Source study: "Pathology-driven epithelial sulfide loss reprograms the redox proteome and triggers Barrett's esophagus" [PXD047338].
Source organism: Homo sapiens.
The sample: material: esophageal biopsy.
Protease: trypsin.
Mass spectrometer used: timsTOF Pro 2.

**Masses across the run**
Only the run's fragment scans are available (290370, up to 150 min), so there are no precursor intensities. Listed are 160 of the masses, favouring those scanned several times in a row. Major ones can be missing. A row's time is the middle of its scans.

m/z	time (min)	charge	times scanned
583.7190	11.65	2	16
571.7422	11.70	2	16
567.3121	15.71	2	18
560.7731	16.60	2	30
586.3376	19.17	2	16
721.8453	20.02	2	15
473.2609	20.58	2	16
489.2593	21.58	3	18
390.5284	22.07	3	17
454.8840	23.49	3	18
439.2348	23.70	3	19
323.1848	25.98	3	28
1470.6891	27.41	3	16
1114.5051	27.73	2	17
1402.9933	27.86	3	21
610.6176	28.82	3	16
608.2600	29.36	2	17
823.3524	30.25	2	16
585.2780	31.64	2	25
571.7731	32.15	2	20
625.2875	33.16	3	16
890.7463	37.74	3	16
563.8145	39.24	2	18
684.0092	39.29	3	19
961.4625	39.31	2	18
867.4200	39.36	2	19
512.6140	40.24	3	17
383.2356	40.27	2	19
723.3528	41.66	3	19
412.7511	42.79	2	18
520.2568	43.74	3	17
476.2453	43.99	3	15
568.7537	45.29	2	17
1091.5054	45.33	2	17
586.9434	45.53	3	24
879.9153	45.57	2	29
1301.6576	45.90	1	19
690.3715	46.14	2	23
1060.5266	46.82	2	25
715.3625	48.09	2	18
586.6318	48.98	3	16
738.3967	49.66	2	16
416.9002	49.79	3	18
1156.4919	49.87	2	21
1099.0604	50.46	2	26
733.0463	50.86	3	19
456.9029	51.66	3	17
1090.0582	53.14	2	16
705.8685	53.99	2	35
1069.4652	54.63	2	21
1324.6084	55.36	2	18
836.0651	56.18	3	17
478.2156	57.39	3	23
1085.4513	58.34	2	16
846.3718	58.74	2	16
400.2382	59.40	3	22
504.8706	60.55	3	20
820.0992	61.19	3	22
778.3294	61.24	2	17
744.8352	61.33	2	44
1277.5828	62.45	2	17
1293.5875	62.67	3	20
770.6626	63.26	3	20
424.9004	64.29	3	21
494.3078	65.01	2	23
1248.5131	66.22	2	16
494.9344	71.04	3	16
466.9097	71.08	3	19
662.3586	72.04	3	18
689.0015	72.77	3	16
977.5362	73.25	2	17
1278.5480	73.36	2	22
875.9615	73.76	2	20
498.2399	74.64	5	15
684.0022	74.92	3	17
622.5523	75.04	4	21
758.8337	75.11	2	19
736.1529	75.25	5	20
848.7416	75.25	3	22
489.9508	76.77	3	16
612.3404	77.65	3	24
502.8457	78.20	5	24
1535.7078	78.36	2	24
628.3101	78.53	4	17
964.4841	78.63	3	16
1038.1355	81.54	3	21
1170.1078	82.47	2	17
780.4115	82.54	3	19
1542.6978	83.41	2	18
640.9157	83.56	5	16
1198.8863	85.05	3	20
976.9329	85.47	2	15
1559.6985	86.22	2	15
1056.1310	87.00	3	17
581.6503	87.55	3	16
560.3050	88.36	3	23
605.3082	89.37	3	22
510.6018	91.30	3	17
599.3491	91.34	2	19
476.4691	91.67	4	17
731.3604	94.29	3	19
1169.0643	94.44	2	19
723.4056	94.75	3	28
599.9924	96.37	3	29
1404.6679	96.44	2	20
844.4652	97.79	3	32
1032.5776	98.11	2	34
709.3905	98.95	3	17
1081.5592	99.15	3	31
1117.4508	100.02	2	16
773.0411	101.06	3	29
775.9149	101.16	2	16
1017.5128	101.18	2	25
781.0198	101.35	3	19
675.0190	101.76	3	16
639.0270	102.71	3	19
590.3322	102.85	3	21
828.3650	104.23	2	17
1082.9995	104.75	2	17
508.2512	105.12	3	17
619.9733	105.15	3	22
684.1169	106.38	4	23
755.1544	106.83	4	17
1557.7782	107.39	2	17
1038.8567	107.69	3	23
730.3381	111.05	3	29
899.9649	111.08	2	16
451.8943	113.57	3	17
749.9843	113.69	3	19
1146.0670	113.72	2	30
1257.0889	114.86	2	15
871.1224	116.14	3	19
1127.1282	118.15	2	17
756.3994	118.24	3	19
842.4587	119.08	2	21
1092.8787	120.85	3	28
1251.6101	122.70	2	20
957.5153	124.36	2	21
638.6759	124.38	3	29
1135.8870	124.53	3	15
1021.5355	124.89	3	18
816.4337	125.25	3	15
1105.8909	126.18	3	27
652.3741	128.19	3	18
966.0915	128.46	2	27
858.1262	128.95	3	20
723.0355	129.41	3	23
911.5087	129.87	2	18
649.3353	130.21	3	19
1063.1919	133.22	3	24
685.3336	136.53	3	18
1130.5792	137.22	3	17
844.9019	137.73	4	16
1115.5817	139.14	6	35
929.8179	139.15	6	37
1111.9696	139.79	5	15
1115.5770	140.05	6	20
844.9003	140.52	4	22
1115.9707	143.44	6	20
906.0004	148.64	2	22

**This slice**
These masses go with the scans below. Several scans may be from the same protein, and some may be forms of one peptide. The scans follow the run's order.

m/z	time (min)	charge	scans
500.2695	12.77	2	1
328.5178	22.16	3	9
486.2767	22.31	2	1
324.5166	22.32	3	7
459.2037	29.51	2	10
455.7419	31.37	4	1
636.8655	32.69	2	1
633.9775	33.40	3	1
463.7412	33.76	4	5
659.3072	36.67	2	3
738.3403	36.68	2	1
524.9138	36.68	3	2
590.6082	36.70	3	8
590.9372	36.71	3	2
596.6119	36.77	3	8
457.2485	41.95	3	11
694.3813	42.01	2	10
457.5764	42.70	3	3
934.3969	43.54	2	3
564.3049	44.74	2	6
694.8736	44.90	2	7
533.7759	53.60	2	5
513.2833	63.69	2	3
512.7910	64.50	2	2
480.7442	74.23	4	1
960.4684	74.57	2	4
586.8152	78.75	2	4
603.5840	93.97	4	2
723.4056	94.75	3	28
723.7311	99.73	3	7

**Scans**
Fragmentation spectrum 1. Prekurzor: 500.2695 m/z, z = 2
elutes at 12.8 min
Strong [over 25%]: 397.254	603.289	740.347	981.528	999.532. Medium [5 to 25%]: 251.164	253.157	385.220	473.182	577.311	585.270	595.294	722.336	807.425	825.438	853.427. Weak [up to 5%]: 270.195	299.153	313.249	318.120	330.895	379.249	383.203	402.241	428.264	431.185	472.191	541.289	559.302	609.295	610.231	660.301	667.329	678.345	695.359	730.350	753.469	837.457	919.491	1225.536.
Suggested sequence: IRDW(diox)HLK
Probability: 0.90
From: Keratin, type I cytoskeletal 13 (KRT13, P13646) (or a close relative), a common contaminant
Fragment annotation: 270.20: b2+, 385.22: b3+, 397.25: y3+, 585.27: b4-H2O+, 603.29: b4+, 722.34: b5-H2O+, 730.35: y5+, 740.35: b5+, 825.44: a6+, 853.43: b6+, 999.53: parent+

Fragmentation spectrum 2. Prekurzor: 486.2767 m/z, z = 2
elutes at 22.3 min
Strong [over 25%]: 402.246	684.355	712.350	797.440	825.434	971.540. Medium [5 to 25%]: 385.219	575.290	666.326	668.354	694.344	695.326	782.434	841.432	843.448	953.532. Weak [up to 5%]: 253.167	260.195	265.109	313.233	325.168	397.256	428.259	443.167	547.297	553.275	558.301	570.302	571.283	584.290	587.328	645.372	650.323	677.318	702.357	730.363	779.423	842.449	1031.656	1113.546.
Relative to scan 1, the neutral mass is about 27.99 Da lighter. The peaks in common include scan 1's b3+ and y3+. Moved by the same mass: scan 1's b4+ to 575.29, b5+ to 712.35, b6+ to 825.43, y5+ to 702.36.
Suggested sequence: IRDW(kyn)HLK
Probability: 0.90
From: Keratin, type I cytoskeletal 13 (KRT13, P13646) (or a close relative), a common contaminant
Fragment annotation: 253.17: b2-NH3+, 260.20: y2+, 385.22: b3+, 397.26: y3+, 443.17: internal DW(kyn)H, 547.30: a4+, 570.30: y4-NH3+, 575.29: b4+, 587.33: y4+, 684.36: y5-H2O+, 694.34: b5-H2O+, 695.33: b5-NH3+, 702.36: y5+, 712.35: b5+, 797.44: a6+, 825.43: b6+, 841.43: y6-NH3+, 971.54: parent+

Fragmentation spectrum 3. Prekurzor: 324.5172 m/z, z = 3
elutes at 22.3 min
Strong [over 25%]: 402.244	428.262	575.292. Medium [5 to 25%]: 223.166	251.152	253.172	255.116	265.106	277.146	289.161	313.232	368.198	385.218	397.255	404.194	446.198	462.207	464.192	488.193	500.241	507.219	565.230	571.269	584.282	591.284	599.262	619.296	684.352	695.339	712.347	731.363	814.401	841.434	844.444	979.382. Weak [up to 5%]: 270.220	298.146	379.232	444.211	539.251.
The same neutral mass as scan 2, at another charge and at about the same time. The peaks in common include scan 2's b3+, b4+, b5+ and y3+.
Suggested sequence: IRDW(kyn)HLK
Probability: 0.85
From: Keratin, type I cytoskeletal 13 (KRT13, P13646) (or a close relative), a common contaminant
Fragment annotation: 368.20: b3-NH3+, 385.22: b3+, 397.26: y3+, 462.21: internal RDW(kyn), 575.29: b4+, 684.35: y5-H2O+, 695.34: b5-NH3+, 712.35: b5+, 841.43: y6-NH3+

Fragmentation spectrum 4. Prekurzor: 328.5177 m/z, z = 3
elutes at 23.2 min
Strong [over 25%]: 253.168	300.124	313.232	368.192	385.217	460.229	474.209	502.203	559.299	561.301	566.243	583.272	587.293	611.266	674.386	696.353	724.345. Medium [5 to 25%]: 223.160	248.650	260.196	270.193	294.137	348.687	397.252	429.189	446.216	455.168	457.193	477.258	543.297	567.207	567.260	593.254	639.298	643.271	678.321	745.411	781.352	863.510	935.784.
Relative to scan 2, this peptide measures about 11.99 Da heavier. Shared peaks include scan 2's b3+, y2+ and y3+. Moved by the same mass: scan 2's b4+ to 587.29, b5+ to 724.35.
Suggested sequence: IRDW(ox)HLK
Probability: 0.90
From: Keratin, type I cytoskeletal 13 (KRT13, P13646) (or a close relative), a common contaminant
Fragment annotation: 253.17: b2-NH3+, 260.20: y2+, 270.19: b2+, 368.19: b3-NH3+, 385.22: b3+, 397.25: y3+, 455.17: internal DW(ox)H, 474.21: internal RDW(ox), 559.30: a4+, 587.29: b4+, 611.27: internal RDW(ox)H, 696.35: y5-H2O+, 724.35: b5+

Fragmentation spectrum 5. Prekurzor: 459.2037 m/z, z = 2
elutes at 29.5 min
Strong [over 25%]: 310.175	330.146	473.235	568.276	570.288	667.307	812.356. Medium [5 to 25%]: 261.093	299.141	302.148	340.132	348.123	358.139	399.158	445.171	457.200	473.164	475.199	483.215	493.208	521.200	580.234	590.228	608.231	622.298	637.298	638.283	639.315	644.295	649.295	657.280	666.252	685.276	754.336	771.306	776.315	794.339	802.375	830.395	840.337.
Suggested sequence: DYS(-h2o)PYYK
Probability: 0.80
Other candidates: D(-h2o)YSPYYK [0.10]
From: Keratin, type I cytoskeletal 13 (KRT13, P13646) (or a close relative), a common contaminant
Fragment annotation, assuming the first: 310.18: y2+, 330.15: internal YS(-h2o)P, 348.12: b3+, 445.17: b4+, 473.24: y3+, 493.21: internal YS(-h2o)PY, 570.29: y4+, 590.23: b5-H2O+, 608.23: b5+, 622.30: y5-NH3+, 639.32: y5+, 771.31: b6+, 802.38: y6+

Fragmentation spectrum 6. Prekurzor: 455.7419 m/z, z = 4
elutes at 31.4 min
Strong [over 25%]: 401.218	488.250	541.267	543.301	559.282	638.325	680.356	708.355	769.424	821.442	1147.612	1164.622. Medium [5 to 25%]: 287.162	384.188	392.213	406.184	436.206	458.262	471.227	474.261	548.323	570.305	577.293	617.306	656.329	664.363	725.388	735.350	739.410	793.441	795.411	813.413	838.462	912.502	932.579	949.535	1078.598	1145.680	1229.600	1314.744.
Suggested sequence: IRDWHLKQSPASPER
Probability: 0.99
From: Keratin, type I cytoskeletal 13 (KRT13, P13646) (or a close relative), a common contaminant
Fragment annotation: 384.19: y3-NH3+, 401.22: y3+, 471.23: y4-NH3+, 488.25: y4+, 541.27: y5-H2O+, 559.28: y5+, 638.33: y6-H2O+, 656.33: y6+, 708.36: b5+, 793.44: a6+, 821.44: b6+, 949.54: b7+, 1147.61: b9-NH3+, 1164.62: b9+

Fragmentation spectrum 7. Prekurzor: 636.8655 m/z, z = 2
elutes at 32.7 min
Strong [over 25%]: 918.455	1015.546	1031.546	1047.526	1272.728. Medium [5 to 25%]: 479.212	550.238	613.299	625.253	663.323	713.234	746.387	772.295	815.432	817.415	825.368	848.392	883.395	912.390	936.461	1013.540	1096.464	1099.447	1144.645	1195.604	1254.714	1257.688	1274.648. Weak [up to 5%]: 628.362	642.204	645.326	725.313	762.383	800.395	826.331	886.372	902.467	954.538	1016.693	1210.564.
Suggested sequence: KILTATIENNR
Probability: 0.99
From: Keratin, type I cytoskeletal 13 (KRT13, P13646) (or a close relative), a common contaminant
Fragment annotation: 628.36: parent-NH3++, 645.33: y5+, 746.39: y6+, 800.40: y7-NH3+, 817.42: y7+, 918.46: y8+, 1013.54: y9-H2O+, 1031.55: y9+, 1144.65: y10+, 1272.73: parent+

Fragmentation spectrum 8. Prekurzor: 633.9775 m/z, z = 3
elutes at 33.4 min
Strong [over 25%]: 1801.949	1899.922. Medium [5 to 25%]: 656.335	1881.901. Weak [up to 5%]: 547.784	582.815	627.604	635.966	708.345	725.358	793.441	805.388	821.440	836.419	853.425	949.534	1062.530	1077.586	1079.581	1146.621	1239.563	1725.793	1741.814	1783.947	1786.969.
Compared with scan 6, this peptide measures about 79.97 Da heavier. The peaks in common include scan 6's b5+, b6+, b7+ and y6+.
Suggested sequence: IRDWHLKQS(ph)PASPER
Probability: 0.75
Other candidates: IRDWHLKQSPAS(ph)PER [0.10]
From: Keratin, type I cytoskeletal 13 (KRT13, P13646) (or a close relative), a common contaminant
Fragment annotation, assuming the first: 656.34: y6+, 708.35: b5+, 725.36: y7-H3PO4+, 793.44: a6+, 821.44: b6+, 853.43: y8-H3PO4+, 949.53: b7+, 1077.59: b8+, 1146.62: b9-H3PO4+, 1725.79: b14+, 1899.92: parent+

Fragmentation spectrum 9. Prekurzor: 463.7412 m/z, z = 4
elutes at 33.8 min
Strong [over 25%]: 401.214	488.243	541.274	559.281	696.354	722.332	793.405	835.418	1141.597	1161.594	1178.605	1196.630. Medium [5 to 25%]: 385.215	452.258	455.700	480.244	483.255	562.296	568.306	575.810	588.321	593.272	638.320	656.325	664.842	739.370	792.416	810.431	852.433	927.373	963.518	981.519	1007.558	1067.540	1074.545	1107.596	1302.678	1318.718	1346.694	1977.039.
Suggested sequence: IRDW(diox)HLKQSPASPER
Probability: 0.35
From: Keratin, type I cytoskeletal 13 (KRT13, P13646) (or a close relative), a common contaminant, if the peptide is right
Fragment annotation: 385.22: b3+, 401.21: y3+, 488.24: y4+, 541.27: y5-H2O+, 559.28: y5+, 638.32: y6-H2O+, 656.33: y6+, 722.33: b5-H2O+, 835.42: b6-H2O+, 963.52: b7-H2O+, 981.52: b7+, 1178.61: b9-H2O+, 1196.63: b9+, 1346.69: b11-H2O+

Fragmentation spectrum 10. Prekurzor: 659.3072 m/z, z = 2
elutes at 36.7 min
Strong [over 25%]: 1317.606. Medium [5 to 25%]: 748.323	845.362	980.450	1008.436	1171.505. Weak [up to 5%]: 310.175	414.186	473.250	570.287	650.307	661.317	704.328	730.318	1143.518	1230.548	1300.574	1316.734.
Suggested sequence: PERDYSPYYK
Probability: 0.90
From: Keratin, type I cytoskeletal 13 (KRT13, P13646) (or a close relative), a common contaminant
Fragment annotation: 310.18: y2+, 414.19: b7-H2O++, 570.29: y4+, 650.31: parent-H2O++, 730.32: b6-H2O+, 748.32: b6+, 845.36: b7+, 1008.44: b8+, 1171.51: b9+, 1317.61: parent+

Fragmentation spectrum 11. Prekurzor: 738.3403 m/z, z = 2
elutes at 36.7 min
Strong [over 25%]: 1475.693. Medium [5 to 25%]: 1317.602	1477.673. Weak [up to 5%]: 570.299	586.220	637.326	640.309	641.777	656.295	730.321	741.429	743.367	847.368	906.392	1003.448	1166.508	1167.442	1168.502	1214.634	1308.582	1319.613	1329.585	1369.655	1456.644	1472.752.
Relative to scan 10, the neutral mass is about 158.07 Da heavier. Shared peaks include that scan's y4+. Moved by the same mass: that scan's b6+ to 906.39 (b8+ here), b7+ to 1003.45 (b9+ here), b8+ to 1166.51 (b10+ here), b9+ to 1329.59 (b11+ here).
Suggested sequence: ASPERDYSPYYK
Probability: 0.90
From: Keratin, type I cytoskeletal 13 (KRT13, P13646) (or a close relative), a common contaminant
Fragment annotation: 570.30: y4+, 640.31: y5-NH3+, 656.30: b6+, 906.39: b8+, 1003.45: b9+, 1166.51: b10+, 1317.60: y10+, 1329.59: b11+

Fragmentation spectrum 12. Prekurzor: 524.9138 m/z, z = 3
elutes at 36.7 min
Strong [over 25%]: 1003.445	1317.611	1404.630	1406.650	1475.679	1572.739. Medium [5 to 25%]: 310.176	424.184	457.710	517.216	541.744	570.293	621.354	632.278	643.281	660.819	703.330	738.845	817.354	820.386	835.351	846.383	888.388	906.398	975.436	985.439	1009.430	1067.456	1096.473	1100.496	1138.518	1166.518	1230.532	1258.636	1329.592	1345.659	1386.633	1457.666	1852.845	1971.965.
Compared with scan 11, the neutral mass is about 97.05 Da heavier. The peaks in common include that scan's y4+ and y10+. Shifted by that mass: that scan's b8+ to 1003.45 (b9+ here), b9+ to 1100.50 (b10+ here).
Suggested sequence: PASPERDYSPYYK
Probability: 0.99
From: Keratin, type I cytoskeletal 13 (KRT13, P13646) (or a close relative), a common contaminant
Fragment annotation: 310.18: y2+, 424.18: internal PYY, 541.74: b10-H2O++, 570.29: y4+, 632.28: b11++, 820.39: y6+, 985.44: b9-H2O+, 1003.45: b9+, 1100.50: b10+, 1317.61: y10+, 1386.63: y11-H2O+, 1404.63: y11+, 1457.67: y12-H2O+, 1475.68: y12+, 1572.74: parent+

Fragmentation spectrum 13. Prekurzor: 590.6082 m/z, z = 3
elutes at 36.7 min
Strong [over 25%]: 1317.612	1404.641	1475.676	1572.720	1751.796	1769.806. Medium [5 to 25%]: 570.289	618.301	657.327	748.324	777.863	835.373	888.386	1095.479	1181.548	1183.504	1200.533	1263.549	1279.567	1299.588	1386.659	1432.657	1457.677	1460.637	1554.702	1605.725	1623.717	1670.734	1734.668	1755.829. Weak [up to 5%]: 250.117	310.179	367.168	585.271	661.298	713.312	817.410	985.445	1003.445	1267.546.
Suggested sequence: none found

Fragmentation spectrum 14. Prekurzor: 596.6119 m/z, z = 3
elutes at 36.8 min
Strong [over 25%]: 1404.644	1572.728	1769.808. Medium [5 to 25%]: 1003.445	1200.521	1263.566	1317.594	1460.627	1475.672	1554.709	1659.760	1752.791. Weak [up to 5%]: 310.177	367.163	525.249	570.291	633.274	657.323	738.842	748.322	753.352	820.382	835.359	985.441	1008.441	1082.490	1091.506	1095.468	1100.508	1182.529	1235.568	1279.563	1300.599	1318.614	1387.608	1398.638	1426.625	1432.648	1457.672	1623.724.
Against scan 12, this peptide measures about 215.09 Da heavier. The peaks in common include scan 12's y2+, y4+, y6+, y10+, y11+ and y12+.
Suggested sequence: QSPASPERDYSPYYK
Probability: 0.99
From: Keratin, type I cytoskeletal 13 (KRT13, P13646) (or a close relative), a common contaminant
Fragment annotation: 310.18: y2+, 367.16: b4-NH3+, 570.29: y4+, 657.32: y5+, 748.32: internal PERDYS, 820.38: y6+, 1091.51: y8+, 1200.52: b11-H2O+, 1300.60: y10-NH3+, 1317.59: y10+, 1387.61: y11-NH3+, 1404.64: y11+, 1457.67: y12-H2O+, 1460.63: b13-H2O+, 1475.67: y12+, 1554.71: y13-H2O+, 1572.73: y13+, 1623.72: b14-H2O+, 1659.76: y14+

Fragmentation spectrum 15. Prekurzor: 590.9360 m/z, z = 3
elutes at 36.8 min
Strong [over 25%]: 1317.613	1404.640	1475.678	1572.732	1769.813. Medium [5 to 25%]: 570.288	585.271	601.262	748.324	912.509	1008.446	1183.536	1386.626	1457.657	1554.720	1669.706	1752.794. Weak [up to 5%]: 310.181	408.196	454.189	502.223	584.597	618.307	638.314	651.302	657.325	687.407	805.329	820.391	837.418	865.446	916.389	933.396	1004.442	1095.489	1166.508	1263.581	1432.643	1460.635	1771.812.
Against scan 14, this peptide measures about 17.03 Da lighter. Recurring here: scan 14's y2+, y4+, y5+, y6+, y10+, y11+, y12+ and y13+.
Suggested sequence: (pyro)-QSPASPERDYSPYYK
Probability: 0.99
From: Keratin, type I cytoskeletal 13 (KRT13, P13646) (or a close relative), a common contaminant
Fragment annotation: 310.18: y2+, 454.19: b5+, 570.29: y4+, 585.27: parent-NH3+++, 601.26: b11++, 657.33: y5+, 748.32: internal PERDYS, 820.39: y6+, 933.40: b9-H2O+, 1317.61: y10+, 1386.63: y11-H2O+, 1404.64: y11+, 1457.66: y12-H2O+, 1475.68: y12+, 1554.72: y13-H2O+, 1572.73: y13+

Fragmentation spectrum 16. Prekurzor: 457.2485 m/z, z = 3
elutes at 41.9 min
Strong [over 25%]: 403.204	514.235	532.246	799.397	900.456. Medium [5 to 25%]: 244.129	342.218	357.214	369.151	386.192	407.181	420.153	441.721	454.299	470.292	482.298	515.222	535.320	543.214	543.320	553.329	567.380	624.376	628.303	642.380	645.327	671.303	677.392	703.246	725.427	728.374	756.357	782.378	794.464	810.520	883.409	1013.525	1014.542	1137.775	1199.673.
Suggested sequence: DKILTAT(-h2o)IENNR
Probability: 0.90
From: Keratin, type I cytoskeletal 13 (KRT13, P13646) (or a close relative), a common contaminant
Fragment annotation: 244.13: b2+, 357.21: b3+, 403.20: y3+, 441.72: y8-H2O++, 470.29: b4+, 514.24: y4-H2O+, 515.22: y4-NH3+, 532.25: y4+, 553.33: b5-H2O+, 624.38: b6-H2O+, 628.30: y5-NH3+, 642.38: b6+, 645.33: y5+, 725.43: b7+, 728.37: y6+, 782.38: y7-NH3+, 799.40: y7+, 900.46: y8+, 1013.53: y9+

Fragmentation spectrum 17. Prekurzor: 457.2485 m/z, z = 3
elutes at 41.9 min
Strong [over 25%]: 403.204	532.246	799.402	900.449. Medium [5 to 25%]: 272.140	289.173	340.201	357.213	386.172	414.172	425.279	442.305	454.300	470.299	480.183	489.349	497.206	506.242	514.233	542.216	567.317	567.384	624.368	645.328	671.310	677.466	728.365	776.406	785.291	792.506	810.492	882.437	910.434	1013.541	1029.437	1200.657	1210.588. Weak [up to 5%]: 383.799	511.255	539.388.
The same precursor as scan 16 and at about the same time. The peaks in common include scan 16's b4+, y3+, y4+, y5+, y6+, y7+, y8+ and y9+.
Suggested sequence: DKILTAT(-h2o)IENNR
Probability: 0.85
Other candidates: DKILT(-h2o)ATIENNR [0.05]
From: Keratin, type I cytoskeletal 13 (KRT13, P13646) (or a close relative), a common contaminant
Fragment annotation, assuming the first: 357.21: b3+, 386.17: y3-NH3+, 403.20: y3+, 470.30: b4+, 514.23: y4-H2O+, 532.25: y4+, 624.37: b6-H2O+, 645.33: y5+, 728.37: y6+, 799.40: y7+, 882.44: y8-H2O+, 900.45: y8+, 1013.54: y9+

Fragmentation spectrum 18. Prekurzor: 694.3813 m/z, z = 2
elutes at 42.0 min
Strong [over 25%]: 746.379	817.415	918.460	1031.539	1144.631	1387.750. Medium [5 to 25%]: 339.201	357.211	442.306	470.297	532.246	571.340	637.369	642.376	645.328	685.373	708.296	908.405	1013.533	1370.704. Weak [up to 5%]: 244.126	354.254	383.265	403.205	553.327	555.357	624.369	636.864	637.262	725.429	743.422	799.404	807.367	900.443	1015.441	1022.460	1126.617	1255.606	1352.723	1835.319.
Relative to scan 16, this peptide measures about 18.02 Da heavier. Recurring here: that scan's b2+, b3+, b4+, b6+, y3+, y4+ and y5+. Shifted by that mass: scan 16's y7+ to 817.42, y8+ to 918.46, y9+ to 1031.54.
Suggested sequence: DKILTATIENNR
Probability: 0.99
From: Keratin, type I cytoskeletal 13 (KRT13, P13646) (or a close relative), a common contaminant
Fragment annotation: 244.13: b2+, 339.20: b3-H2O+, 357.21: b3+, 403.21: y3+, 470.30: b4+, 532.25: y4+, 553.33: b5-H2O+, 571.34: b5+, 624.37: b6-H2O+, 636.86: y11++, 642.38: b6+, 645.33: y5+, 685.37: parent-H2O++, 725.43: b7-H2O+, 743.42: b7+, 746.38: y6+, 799.40: y7-H2O+, 817.42: y7+, 900.44: y8-H2O+, 918.46: y8+, 1013.53: y9-H2O+, 1031.54: y9+, 1126.62: y10-H2O+, 1144.63: y10+, 1387.75: parent+

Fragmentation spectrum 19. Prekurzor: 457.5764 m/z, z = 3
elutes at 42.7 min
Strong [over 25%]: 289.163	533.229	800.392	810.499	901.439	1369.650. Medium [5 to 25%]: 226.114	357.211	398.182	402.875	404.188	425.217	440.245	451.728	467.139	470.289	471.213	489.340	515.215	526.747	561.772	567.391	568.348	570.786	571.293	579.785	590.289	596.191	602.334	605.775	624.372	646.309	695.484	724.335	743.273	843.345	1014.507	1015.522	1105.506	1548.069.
Suggested sequence: DKILTATIEN(-nh3)NR
Probability: 0.30
Other candidates: AGARVRNIEDGGR [0.20]; DKILTATIENN(-nh3)R [0.05]
From: Keratin, type I cytoskeletal 13 (KRT13, P13646) (or a close relative), a common contaminant, if the peptide is right
Fragment annotation, assuming the first: 226.11: b2-H2O+, 289.16: y2+, 357.21: b3+, 470.29: b4+, 515.22: y4+, 590.29: b11-NH3++, 624.37: b6-H2O+, 800.39: y7+, 901.44: y8+, 1014.51: y9+

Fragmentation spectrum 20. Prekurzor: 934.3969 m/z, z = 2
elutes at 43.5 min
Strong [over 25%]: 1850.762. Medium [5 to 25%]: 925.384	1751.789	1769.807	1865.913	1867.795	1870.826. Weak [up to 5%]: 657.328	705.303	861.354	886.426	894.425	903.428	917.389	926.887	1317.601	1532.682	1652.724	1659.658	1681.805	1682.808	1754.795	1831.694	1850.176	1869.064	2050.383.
Suggested sequence: QSPAS(ph)PERDYSPYYK
Probability: 0.30
Other candidates: QS(ph)PASPERDYSPYYK [0.25]
From: Keratin, type I cytoskeletal 13 (KRT13, P13646) (or a close relative), a common contaminant, if the peptide is right
Fragment annotation, assuming the first: 657.33: y5+, 861.35: b14++, 917.39: y7-H2O+, 925.38: parent-H2O++, 1317.60: y10+, 1652.72: y13+, 1867.80: parent+

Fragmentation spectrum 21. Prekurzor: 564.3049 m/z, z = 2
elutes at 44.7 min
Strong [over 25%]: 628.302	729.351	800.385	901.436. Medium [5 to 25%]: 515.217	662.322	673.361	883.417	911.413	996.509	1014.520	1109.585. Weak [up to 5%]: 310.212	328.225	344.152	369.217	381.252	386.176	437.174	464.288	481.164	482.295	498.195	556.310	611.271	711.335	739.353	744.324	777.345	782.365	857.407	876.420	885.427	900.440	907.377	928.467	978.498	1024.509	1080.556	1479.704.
Suggested sequence: ILTATIEN(-nh3)NR
Probability: 0.35
Other candidates: ILTATIENN(-nh3)R [0.35]
From: Keratin, type I cytoskeletal 13 (KRT13, P13646) (or a close relative), a common contaminant, if the peptide is right
Fragment annotation, assuming the first: 310.21: b3-H2O+, 328.23: b3+, 381.25: b4-H2O+, 386.18: y3+, 482.30: b5-H2O+, 498.20: y4-NH3+, 515.22: y4+, 611.27: y5-NH3+, 628.30: y5+, 711.34: y6-H2O+, 729.35: y6+, 782.37: y7-H2O+, 800.39: y7+, 883.42: y8-H2O+, 901.44: y8+, 996.51: y9-H2O+, 1014.52: y9+

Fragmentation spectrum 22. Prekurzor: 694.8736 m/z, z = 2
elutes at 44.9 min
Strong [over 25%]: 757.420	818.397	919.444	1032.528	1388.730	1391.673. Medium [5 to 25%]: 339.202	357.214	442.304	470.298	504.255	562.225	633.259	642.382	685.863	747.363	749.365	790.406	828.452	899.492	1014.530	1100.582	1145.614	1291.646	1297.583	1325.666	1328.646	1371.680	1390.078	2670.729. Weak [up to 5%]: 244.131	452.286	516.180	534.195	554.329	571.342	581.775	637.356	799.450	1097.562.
Against scan 18, the neutral mass is about 0.98 Da heavier. The peaks in common include scan 18's b2+, b3+, b4+, b5+ and b6+. Moved by the same mass: scan 18's y6+ to 747.36, y7+ to 818.40, y8+ to 919.44, y9+ to 1032.53, y10+ to 1145.61.
Suggested sequence: DKILTATIEN(deam)NR
Probability: 0.75
Other candidates: DKILTATIENN(deam)R [0.15]
From: Keratin, type I cytoskeletal 13 (KRT13, P13646) (or a close relative), a common contaminant
Fragment annotation, assuming the first: 244.13: b2+, 339.20: b3-H2O+, 357.21: b3+, 442.30: a4+, 452.29: b4-H2O+, 470.30: b4+, 571.34: b5+, 637.36: y11++, 642.38: b6+, 685.86: parent-H2O++, 747.36: y6+, 818.40: y7+, 919.44: y8+, 1014.53: y9-H2O+, 1032.53: y9+, 1100.58: b10+, 1145.61: y10+, 1388.73: parent+

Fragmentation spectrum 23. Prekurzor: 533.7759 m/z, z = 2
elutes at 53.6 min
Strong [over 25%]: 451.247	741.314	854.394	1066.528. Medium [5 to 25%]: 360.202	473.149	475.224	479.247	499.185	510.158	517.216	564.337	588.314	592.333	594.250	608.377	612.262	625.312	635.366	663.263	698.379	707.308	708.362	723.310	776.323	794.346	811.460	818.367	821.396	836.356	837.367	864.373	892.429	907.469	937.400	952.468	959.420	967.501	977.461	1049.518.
Suggested sequence: VILEIDNAR with an aluminium ion in place of three protons (+23.958 Da) (unlocalised)
Probability: 0.90
From: Keratin, type I cytoskeletal 13 (KRT13, P13646) (or a close relative), a common contaminant
Fragment annotation: 360.20: y3+, 475.22: y4+, 479.25: b4+, 564.34: a5+, 588.31: y5+, 592.33: b5+, 723.31: y6-H2O+, 741.31: y6+, 821.40: b7+, 837.37: y7-NH3+, 854.39: y7+, 892.43: b8+

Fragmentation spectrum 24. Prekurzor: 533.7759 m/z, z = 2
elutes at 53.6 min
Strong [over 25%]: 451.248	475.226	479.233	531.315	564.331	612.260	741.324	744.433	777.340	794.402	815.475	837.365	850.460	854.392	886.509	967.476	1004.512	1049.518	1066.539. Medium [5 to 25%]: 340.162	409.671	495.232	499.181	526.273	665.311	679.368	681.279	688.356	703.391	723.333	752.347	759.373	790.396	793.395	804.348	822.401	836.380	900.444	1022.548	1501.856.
Suggested sequence: VILEIDNAR with an aluminium ion in place of three protons (+23.958 Da); the site is not settled
Probability: 0.90
From: Keratin, type I cytoskeletal 13 (KRT13, P13646) (or a close relative), a common contaminant
Fragment annotation: 499.18: y4+, 612.26: y5+, 836.38: y7-H2O+, 837.37: y7-NH3+, 854.39: y7+, 967.48: y8+, 1066.54: parent+

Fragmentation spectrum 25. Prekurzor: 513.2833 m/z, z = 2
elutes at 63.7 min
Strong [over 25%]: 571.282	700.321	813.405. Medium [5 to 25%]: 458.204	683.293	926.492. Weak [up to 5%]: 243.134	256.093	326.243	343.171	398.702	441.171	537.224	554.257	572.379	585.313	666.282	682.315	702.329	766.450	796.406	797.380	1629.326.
Against scan 24, the neutral mass is about 40.99 Da lighter. Moved by the same mass: that scan's y4+ to 458.20, y5+ to 571.28, y7+ to 813.41, y8+ to 926.49.
Suggested sequence: VILEIDN(-nh3)AR
Probability: 0.70
From: Keratin, type I cytoskeletal 13 (KRT13, P13646) (or a close relative), a common contaminant, if the peptide is right
Fragment annotation: 243.13: internal LE, 326.24: b3+, 343.17: y3+, 441.17: y4-NH3+, 458.20: y4+, 554.26: y5-NH3+, 571.28: y5+, 682.32: y6-H2O+, 683.29: y6-NH3+, 700.32: y6+, 813.41: y7+, 926.49: y8+

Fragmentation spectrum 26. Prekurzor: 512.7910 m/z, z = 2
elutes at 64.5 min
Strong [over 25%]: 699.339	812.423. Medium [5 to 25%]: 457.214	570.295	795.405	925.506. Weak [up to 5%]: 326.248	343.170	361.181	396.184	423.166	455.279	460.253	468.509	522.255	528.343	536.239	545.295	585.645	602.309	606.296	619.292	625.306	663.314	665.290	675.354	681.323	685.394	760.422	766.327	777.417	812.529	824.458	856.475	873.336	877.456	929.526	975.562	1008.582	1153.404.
Against scan 24, the neutral mass is about 41.97 Da lighter. Moved by the same mass: that scan's y4+ to 457.21, y5+ to 570.30, y7+ to 812.42, y8+ to 925.51.
Suggested sequence: VILEID(-h2o)NAR
Probability: 0.90
From: Keratin, type I cytoskeletal 13 (KRT13, P13646) (or a close relative), a common contaminant
Fragment annotation: 343.17: y3-NH3+, 396.18: internal ID(-h2o)NA, 457.21: y4+, 570.30: y5+, 681.32: y6-H2O+, 699.34: y6+, 812.42: y7+, 925.51: y8+

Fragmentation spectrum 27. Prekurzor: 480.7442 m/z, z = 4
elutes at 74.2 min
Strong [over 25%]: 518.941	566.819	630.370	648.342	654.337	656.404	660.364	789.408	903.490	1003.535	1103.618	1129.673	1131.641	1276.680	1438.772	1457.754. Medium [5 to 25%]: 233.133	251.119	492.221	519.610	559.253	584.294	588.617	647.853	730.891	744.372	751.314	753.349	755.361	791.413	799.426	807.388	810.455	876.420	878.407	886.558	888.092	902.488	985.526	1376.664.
Suggested sequence: DYSPYYKTIEELRDK
Probability: 0.99
From: Keratin, type I cytoskeletal 13 (KRT13, P13646) (or a close relative), a common contaminant
Fragment annotation: 518.94: y12+++, 647.85: y10++, 660.36: y5+, 789.41: y6+, 878.41: b14-H2O++, 902.49: y7+, 903.49: y7+ M+1, 985.53: y8-H2O+, 1003.54: y8+, 1131.64: y9+, 1276.68: y10-H2O+, 1457.75: y11+

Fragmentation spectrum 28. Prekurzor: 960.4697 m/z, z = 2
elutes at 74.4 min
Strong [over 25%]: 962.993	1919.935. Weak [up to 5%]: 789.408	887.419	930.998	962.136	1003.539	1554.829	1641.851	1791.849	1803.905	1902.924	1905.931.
Suggested sequence: DYSPYYKTIEELRDK
Probability: 0.90
From: Keratin, type I cytoskeletal 13 (KRT13, P13646) (or a close relative), a common contaminant
Fragment annotation: 789.41: y6+, 887.42: b14++, 1003.54: y8+, 1554.83: y12+, 1641.85: y13+, 1919.94: parent+

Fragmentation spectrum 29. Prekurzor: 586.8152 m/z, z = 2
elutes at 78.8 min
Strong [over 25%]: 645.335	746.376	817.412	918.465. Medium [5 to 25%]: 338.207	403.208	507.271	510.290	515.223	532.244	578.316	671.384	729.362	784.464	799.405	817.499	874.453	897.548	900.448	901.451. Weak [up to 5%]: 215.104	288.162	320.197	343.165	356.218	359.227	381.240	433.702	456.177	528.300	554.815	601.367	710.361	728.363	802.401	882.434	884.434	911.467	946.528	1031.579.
Compared with scan 7, the neutral mass is about 100.10 Da lighter. Shared peaks include scan 7's y5+, y6+, y7+ and y8+.
Suggested sequence: (fo)-ILTATIENNR
Probability: 0.85
From: Keratin, type I cytoskeletal 13 (KRT13, P13646) (or a close relative), a common contaminant
Fragment annotation: 338.21: b3-H2O+, 356.22: b3+, 403.21: y3+, 507.27: y9-H2O++, 510.29: b5-H2O+, 515.22: y4-NH3+, 528.30: b5+, 532.24: y4+, 645.34: y5+, 728.36: y6-H2O+, 729.36: y6-NH3+, 746.38: y6+, 799.41: y7-H2O+, 817.41: y7+, 900.45: y8-H2O+, 901.45: y8-NH3+, 918.47: y8+

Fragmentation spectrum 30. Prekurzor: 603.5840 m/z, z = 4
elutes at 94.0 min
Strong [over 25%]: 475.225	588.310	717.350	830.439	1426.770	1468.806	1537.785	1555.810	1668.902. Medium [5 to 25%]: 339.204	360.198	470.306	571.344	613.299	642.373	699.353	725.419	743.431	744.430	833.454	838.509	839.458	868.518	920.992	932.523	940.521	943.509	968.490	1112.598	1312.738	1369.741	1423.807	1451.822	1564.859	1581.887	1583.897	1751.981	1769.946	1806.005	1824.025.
Against scan 18, this peptide measures about 1023.56 Da heavier. Shared peaks include scan 18's b5+, b6+ and b7+. Shifted by that mass: that scan's y3+ to 1426.77 (y12+ here), y4+ to 1555.81 (y13+ here), y5+ to 1668.90 (y14+ here), y6+ to 1769.95 (y15+ here).
Suggested sequence: DKILTATIENNRVILEIDNAR
Probability: 0.99
From: Keratin, type I cytoskeletal 13 (KRT13, P13646) (or a close relative), a common contaminant
Fragment annotation: 339.20: b3-H2O+, 360.20: y3+, 475.23: y4+, 571.34: b5+, 588.31: y5+, 642.37: b6+, 699.35: y6-H2O+, 717.35: y6+, 725.42: b7-H2O+, 743.43: b7+, 830.44: y7+, 838.51: b8-H2O+, 920.99: y16++, 943.51: y8+, 1312.74: y11+, 1369.74: b12+, 1426.77: y12+, 1468.81: b13+, 1537.79: y13-H2O+, 1555.81: y13+, 1564.86: b14-NH3+, 1581.89: b14+, 1668.90: y14+, 1769.95: y15+, 1806.01: b16-H2O+, 1824.03: b16+

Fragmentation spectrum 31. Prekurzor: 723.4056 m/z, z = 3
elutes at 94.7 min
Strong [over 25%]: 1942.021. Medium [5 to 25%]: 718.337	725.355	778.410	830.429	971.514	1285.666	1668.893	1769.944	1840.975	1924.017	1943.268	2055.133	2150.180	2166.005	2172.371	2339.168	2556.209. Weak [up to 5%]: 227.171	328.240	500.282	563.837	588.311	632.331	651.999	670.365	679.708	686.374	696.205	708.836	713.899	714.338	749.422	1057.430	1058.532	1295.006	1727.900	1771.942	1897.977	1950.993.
Compared with scan 30, this peptide measures about 243.11 Da lighter. Recurring here: that scan's y5+, y7+, y14+ and y15+.
Suggested sequence: ILTATIENNRVILEIDNAR
Probability: 0.99
From: Keratin, type I cytoskeletal 13 (KRT13, P13646) (or a close relative), a common contaminant
Fragment annotation: 227.17: b2+, 588.31: y5+, 778.41: y13++, 830.43: y7+, 971.51: y17++, 1668.89: y14+, 1769.94: y15+, 1840.98: y16+, 1924.02: y17-H2O+, 1942.02: y17+, 2055.13: y18+

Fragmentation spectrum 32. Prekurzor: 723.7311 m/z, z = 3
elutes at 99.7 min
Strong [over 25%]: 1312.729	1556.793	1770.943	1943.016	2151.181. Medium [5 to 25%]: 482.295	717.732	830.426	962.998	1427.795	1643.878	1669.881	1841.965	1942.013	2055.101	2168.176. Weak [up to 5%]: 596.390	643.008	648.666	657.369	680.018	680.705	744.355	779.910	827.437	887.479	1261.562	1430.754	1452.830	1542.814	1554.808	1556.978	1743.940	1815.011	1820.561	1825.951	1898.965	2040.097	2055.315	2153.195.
Suggested sequence: ILTATIEN(deam)NRVILEIDNAR
Probability: 0.15
Other candidates: ILTATIENN(deam)RVILEIDNAR [0.15]
From: Keratin, type I cytoskeletal 13 (KRT13, P13646) (or a close relative), a common contaminant, if the peptide is right
Fragment annotation, assuming the first: 482.30: b5-H2O+, 717.73: parent-H2O+++, 830.43: y7+, 963.00: y17-H2O++, 1312.73: y11+, 1452.83: b13+, 1556.79: y13+, 1669.88: y14+, 1770.94: y15+, 1841.97: y16+, 1943.02: y17+

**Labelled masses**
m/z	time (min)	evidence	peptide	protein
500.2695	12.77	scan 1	IRDW(diox)HLK	KRT13 (or a close relative), a contaminant
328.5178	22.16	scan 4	IRDW(ox)HLK	KRT13 (or a close relative), a contaminant
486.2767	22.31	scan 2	IRDW(kyn)HLK	KRT13 (or a close relative), a contaminant
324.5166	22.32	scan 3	IRDW(kyn)HLK	KRT13 (or a close relative), a contaminant
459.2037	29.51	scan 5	DYS(-h2o)PYYK (site uncertain)	KRT13 (or a close relative), a contaminant
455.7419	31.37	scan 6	IRDWHLKQSPASPER	KRT13 (or a close relative), a contaminant
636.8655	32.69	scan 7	KILTATIENNR	KRT13 (or a close relative), a contaminant
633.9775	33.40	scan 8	IRDWHLKQS(ph)PASPER (site uncertain)	KRT13 (or a close relative), a contaminant
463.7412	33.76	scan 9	IRDW(diox)HLKQSPASPER (only a guess)	KRT13 (or a close relative), a contaminant, if the peptide is right
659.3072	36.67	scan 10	PERDYSPYYK	KRT13 (or a close relative), a contaminant
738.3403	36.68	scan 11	ASPERDYSPYYK	KRT13 (or a close relative), a contaminant
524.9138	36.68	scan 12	PASPERDYSPYYK	KRT13 (or a close relative), a contaminant
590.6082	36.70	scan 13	no label	-
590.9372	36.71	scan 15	(pyro)-QSPASPERDYSPYYK	KRT13 (or a close relative), a contaminant
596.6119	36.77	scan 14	QSPASPERDYSPYYK	KRT13 (or a close relative), a contaminant
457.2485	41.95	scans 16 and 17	DKILTAT(-h2o)IENNR	KRT13 (or a close relative), a contaminant
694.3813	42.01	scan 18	DKILTATIENNR	KRT13 (or a close relative), a contaminant
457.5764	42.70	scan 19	DKILTATIEN(-nh3)NR (only a guess)	KRT13 (or a close relative), a contaminant, if the peptide is right
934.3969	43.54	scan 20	QSPAS(ph)PERDYSPYYK (only a guess)	KRT13 (or a close relative), a contaminant, if the peptide is right
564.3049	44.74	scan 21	ILTATIEN(-nh3)NR (only a guess)	KRT13 (or a close relative), a contaminant, if the peptide is right
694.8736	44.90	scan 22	DKILTATIEN(deam)NR (site uncertain)	KRT13 (or a close relative), a contaminant
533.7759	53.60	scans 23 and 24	VILEIDNAR and an aluminium ion in place of three protons (+23.958 Da), position not fixed by the fragments	KRT13 (or a close relative), a contaminant
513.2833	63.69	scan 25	VILEIDN(-nh3)AR (uncertain)	KRT13 (or a close relative), a contaminant, if the peptide is right
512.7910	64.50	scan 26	VILEID(-h2o)NAR	KRT13 (or a close relative), a contaminant
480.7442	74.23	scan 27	DYSPYYKTIEELRDK	KRT13 (or a close relative), a contaminant
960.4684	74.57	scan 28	DYSPYYKTIEELRDK	KRT13 (or a close relative), a contaminant
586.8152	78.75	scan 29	(fo)-ILTATIENNR	KRT13 (or a close relative), a contaminant
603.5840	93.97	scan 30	DKILTATIENNRVILEIDNAR	KRT13 (or a close relative), a contaminant
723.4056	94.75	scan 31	ILTATIENNRVILEIDNAR	KRT13 (or a close relative), a contaminant
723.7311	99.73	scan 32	ILTATIEN(deam)NRVILEIDNAR (only a guess)	KRT13 (or a close relative), a contaminant, if the peptide is right

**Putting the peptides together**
- Scans 1, 2, 3, 4, 5, 6, 7, 8, 10, 11, 12, 14, 15, 16, 17, 18, 22, 23, 24, 26, 27, 28, 29, 30 and 31: 14 peptides of Keratin, type I cytoskeletal 13 (KRT13, P13646), a common contaminant. These scans cover residues 136-184 of its 458 residues. 1 of the peptides could also come from a close relative. Scans 9, 19, 20, 21, 25 and 32 may belong here too.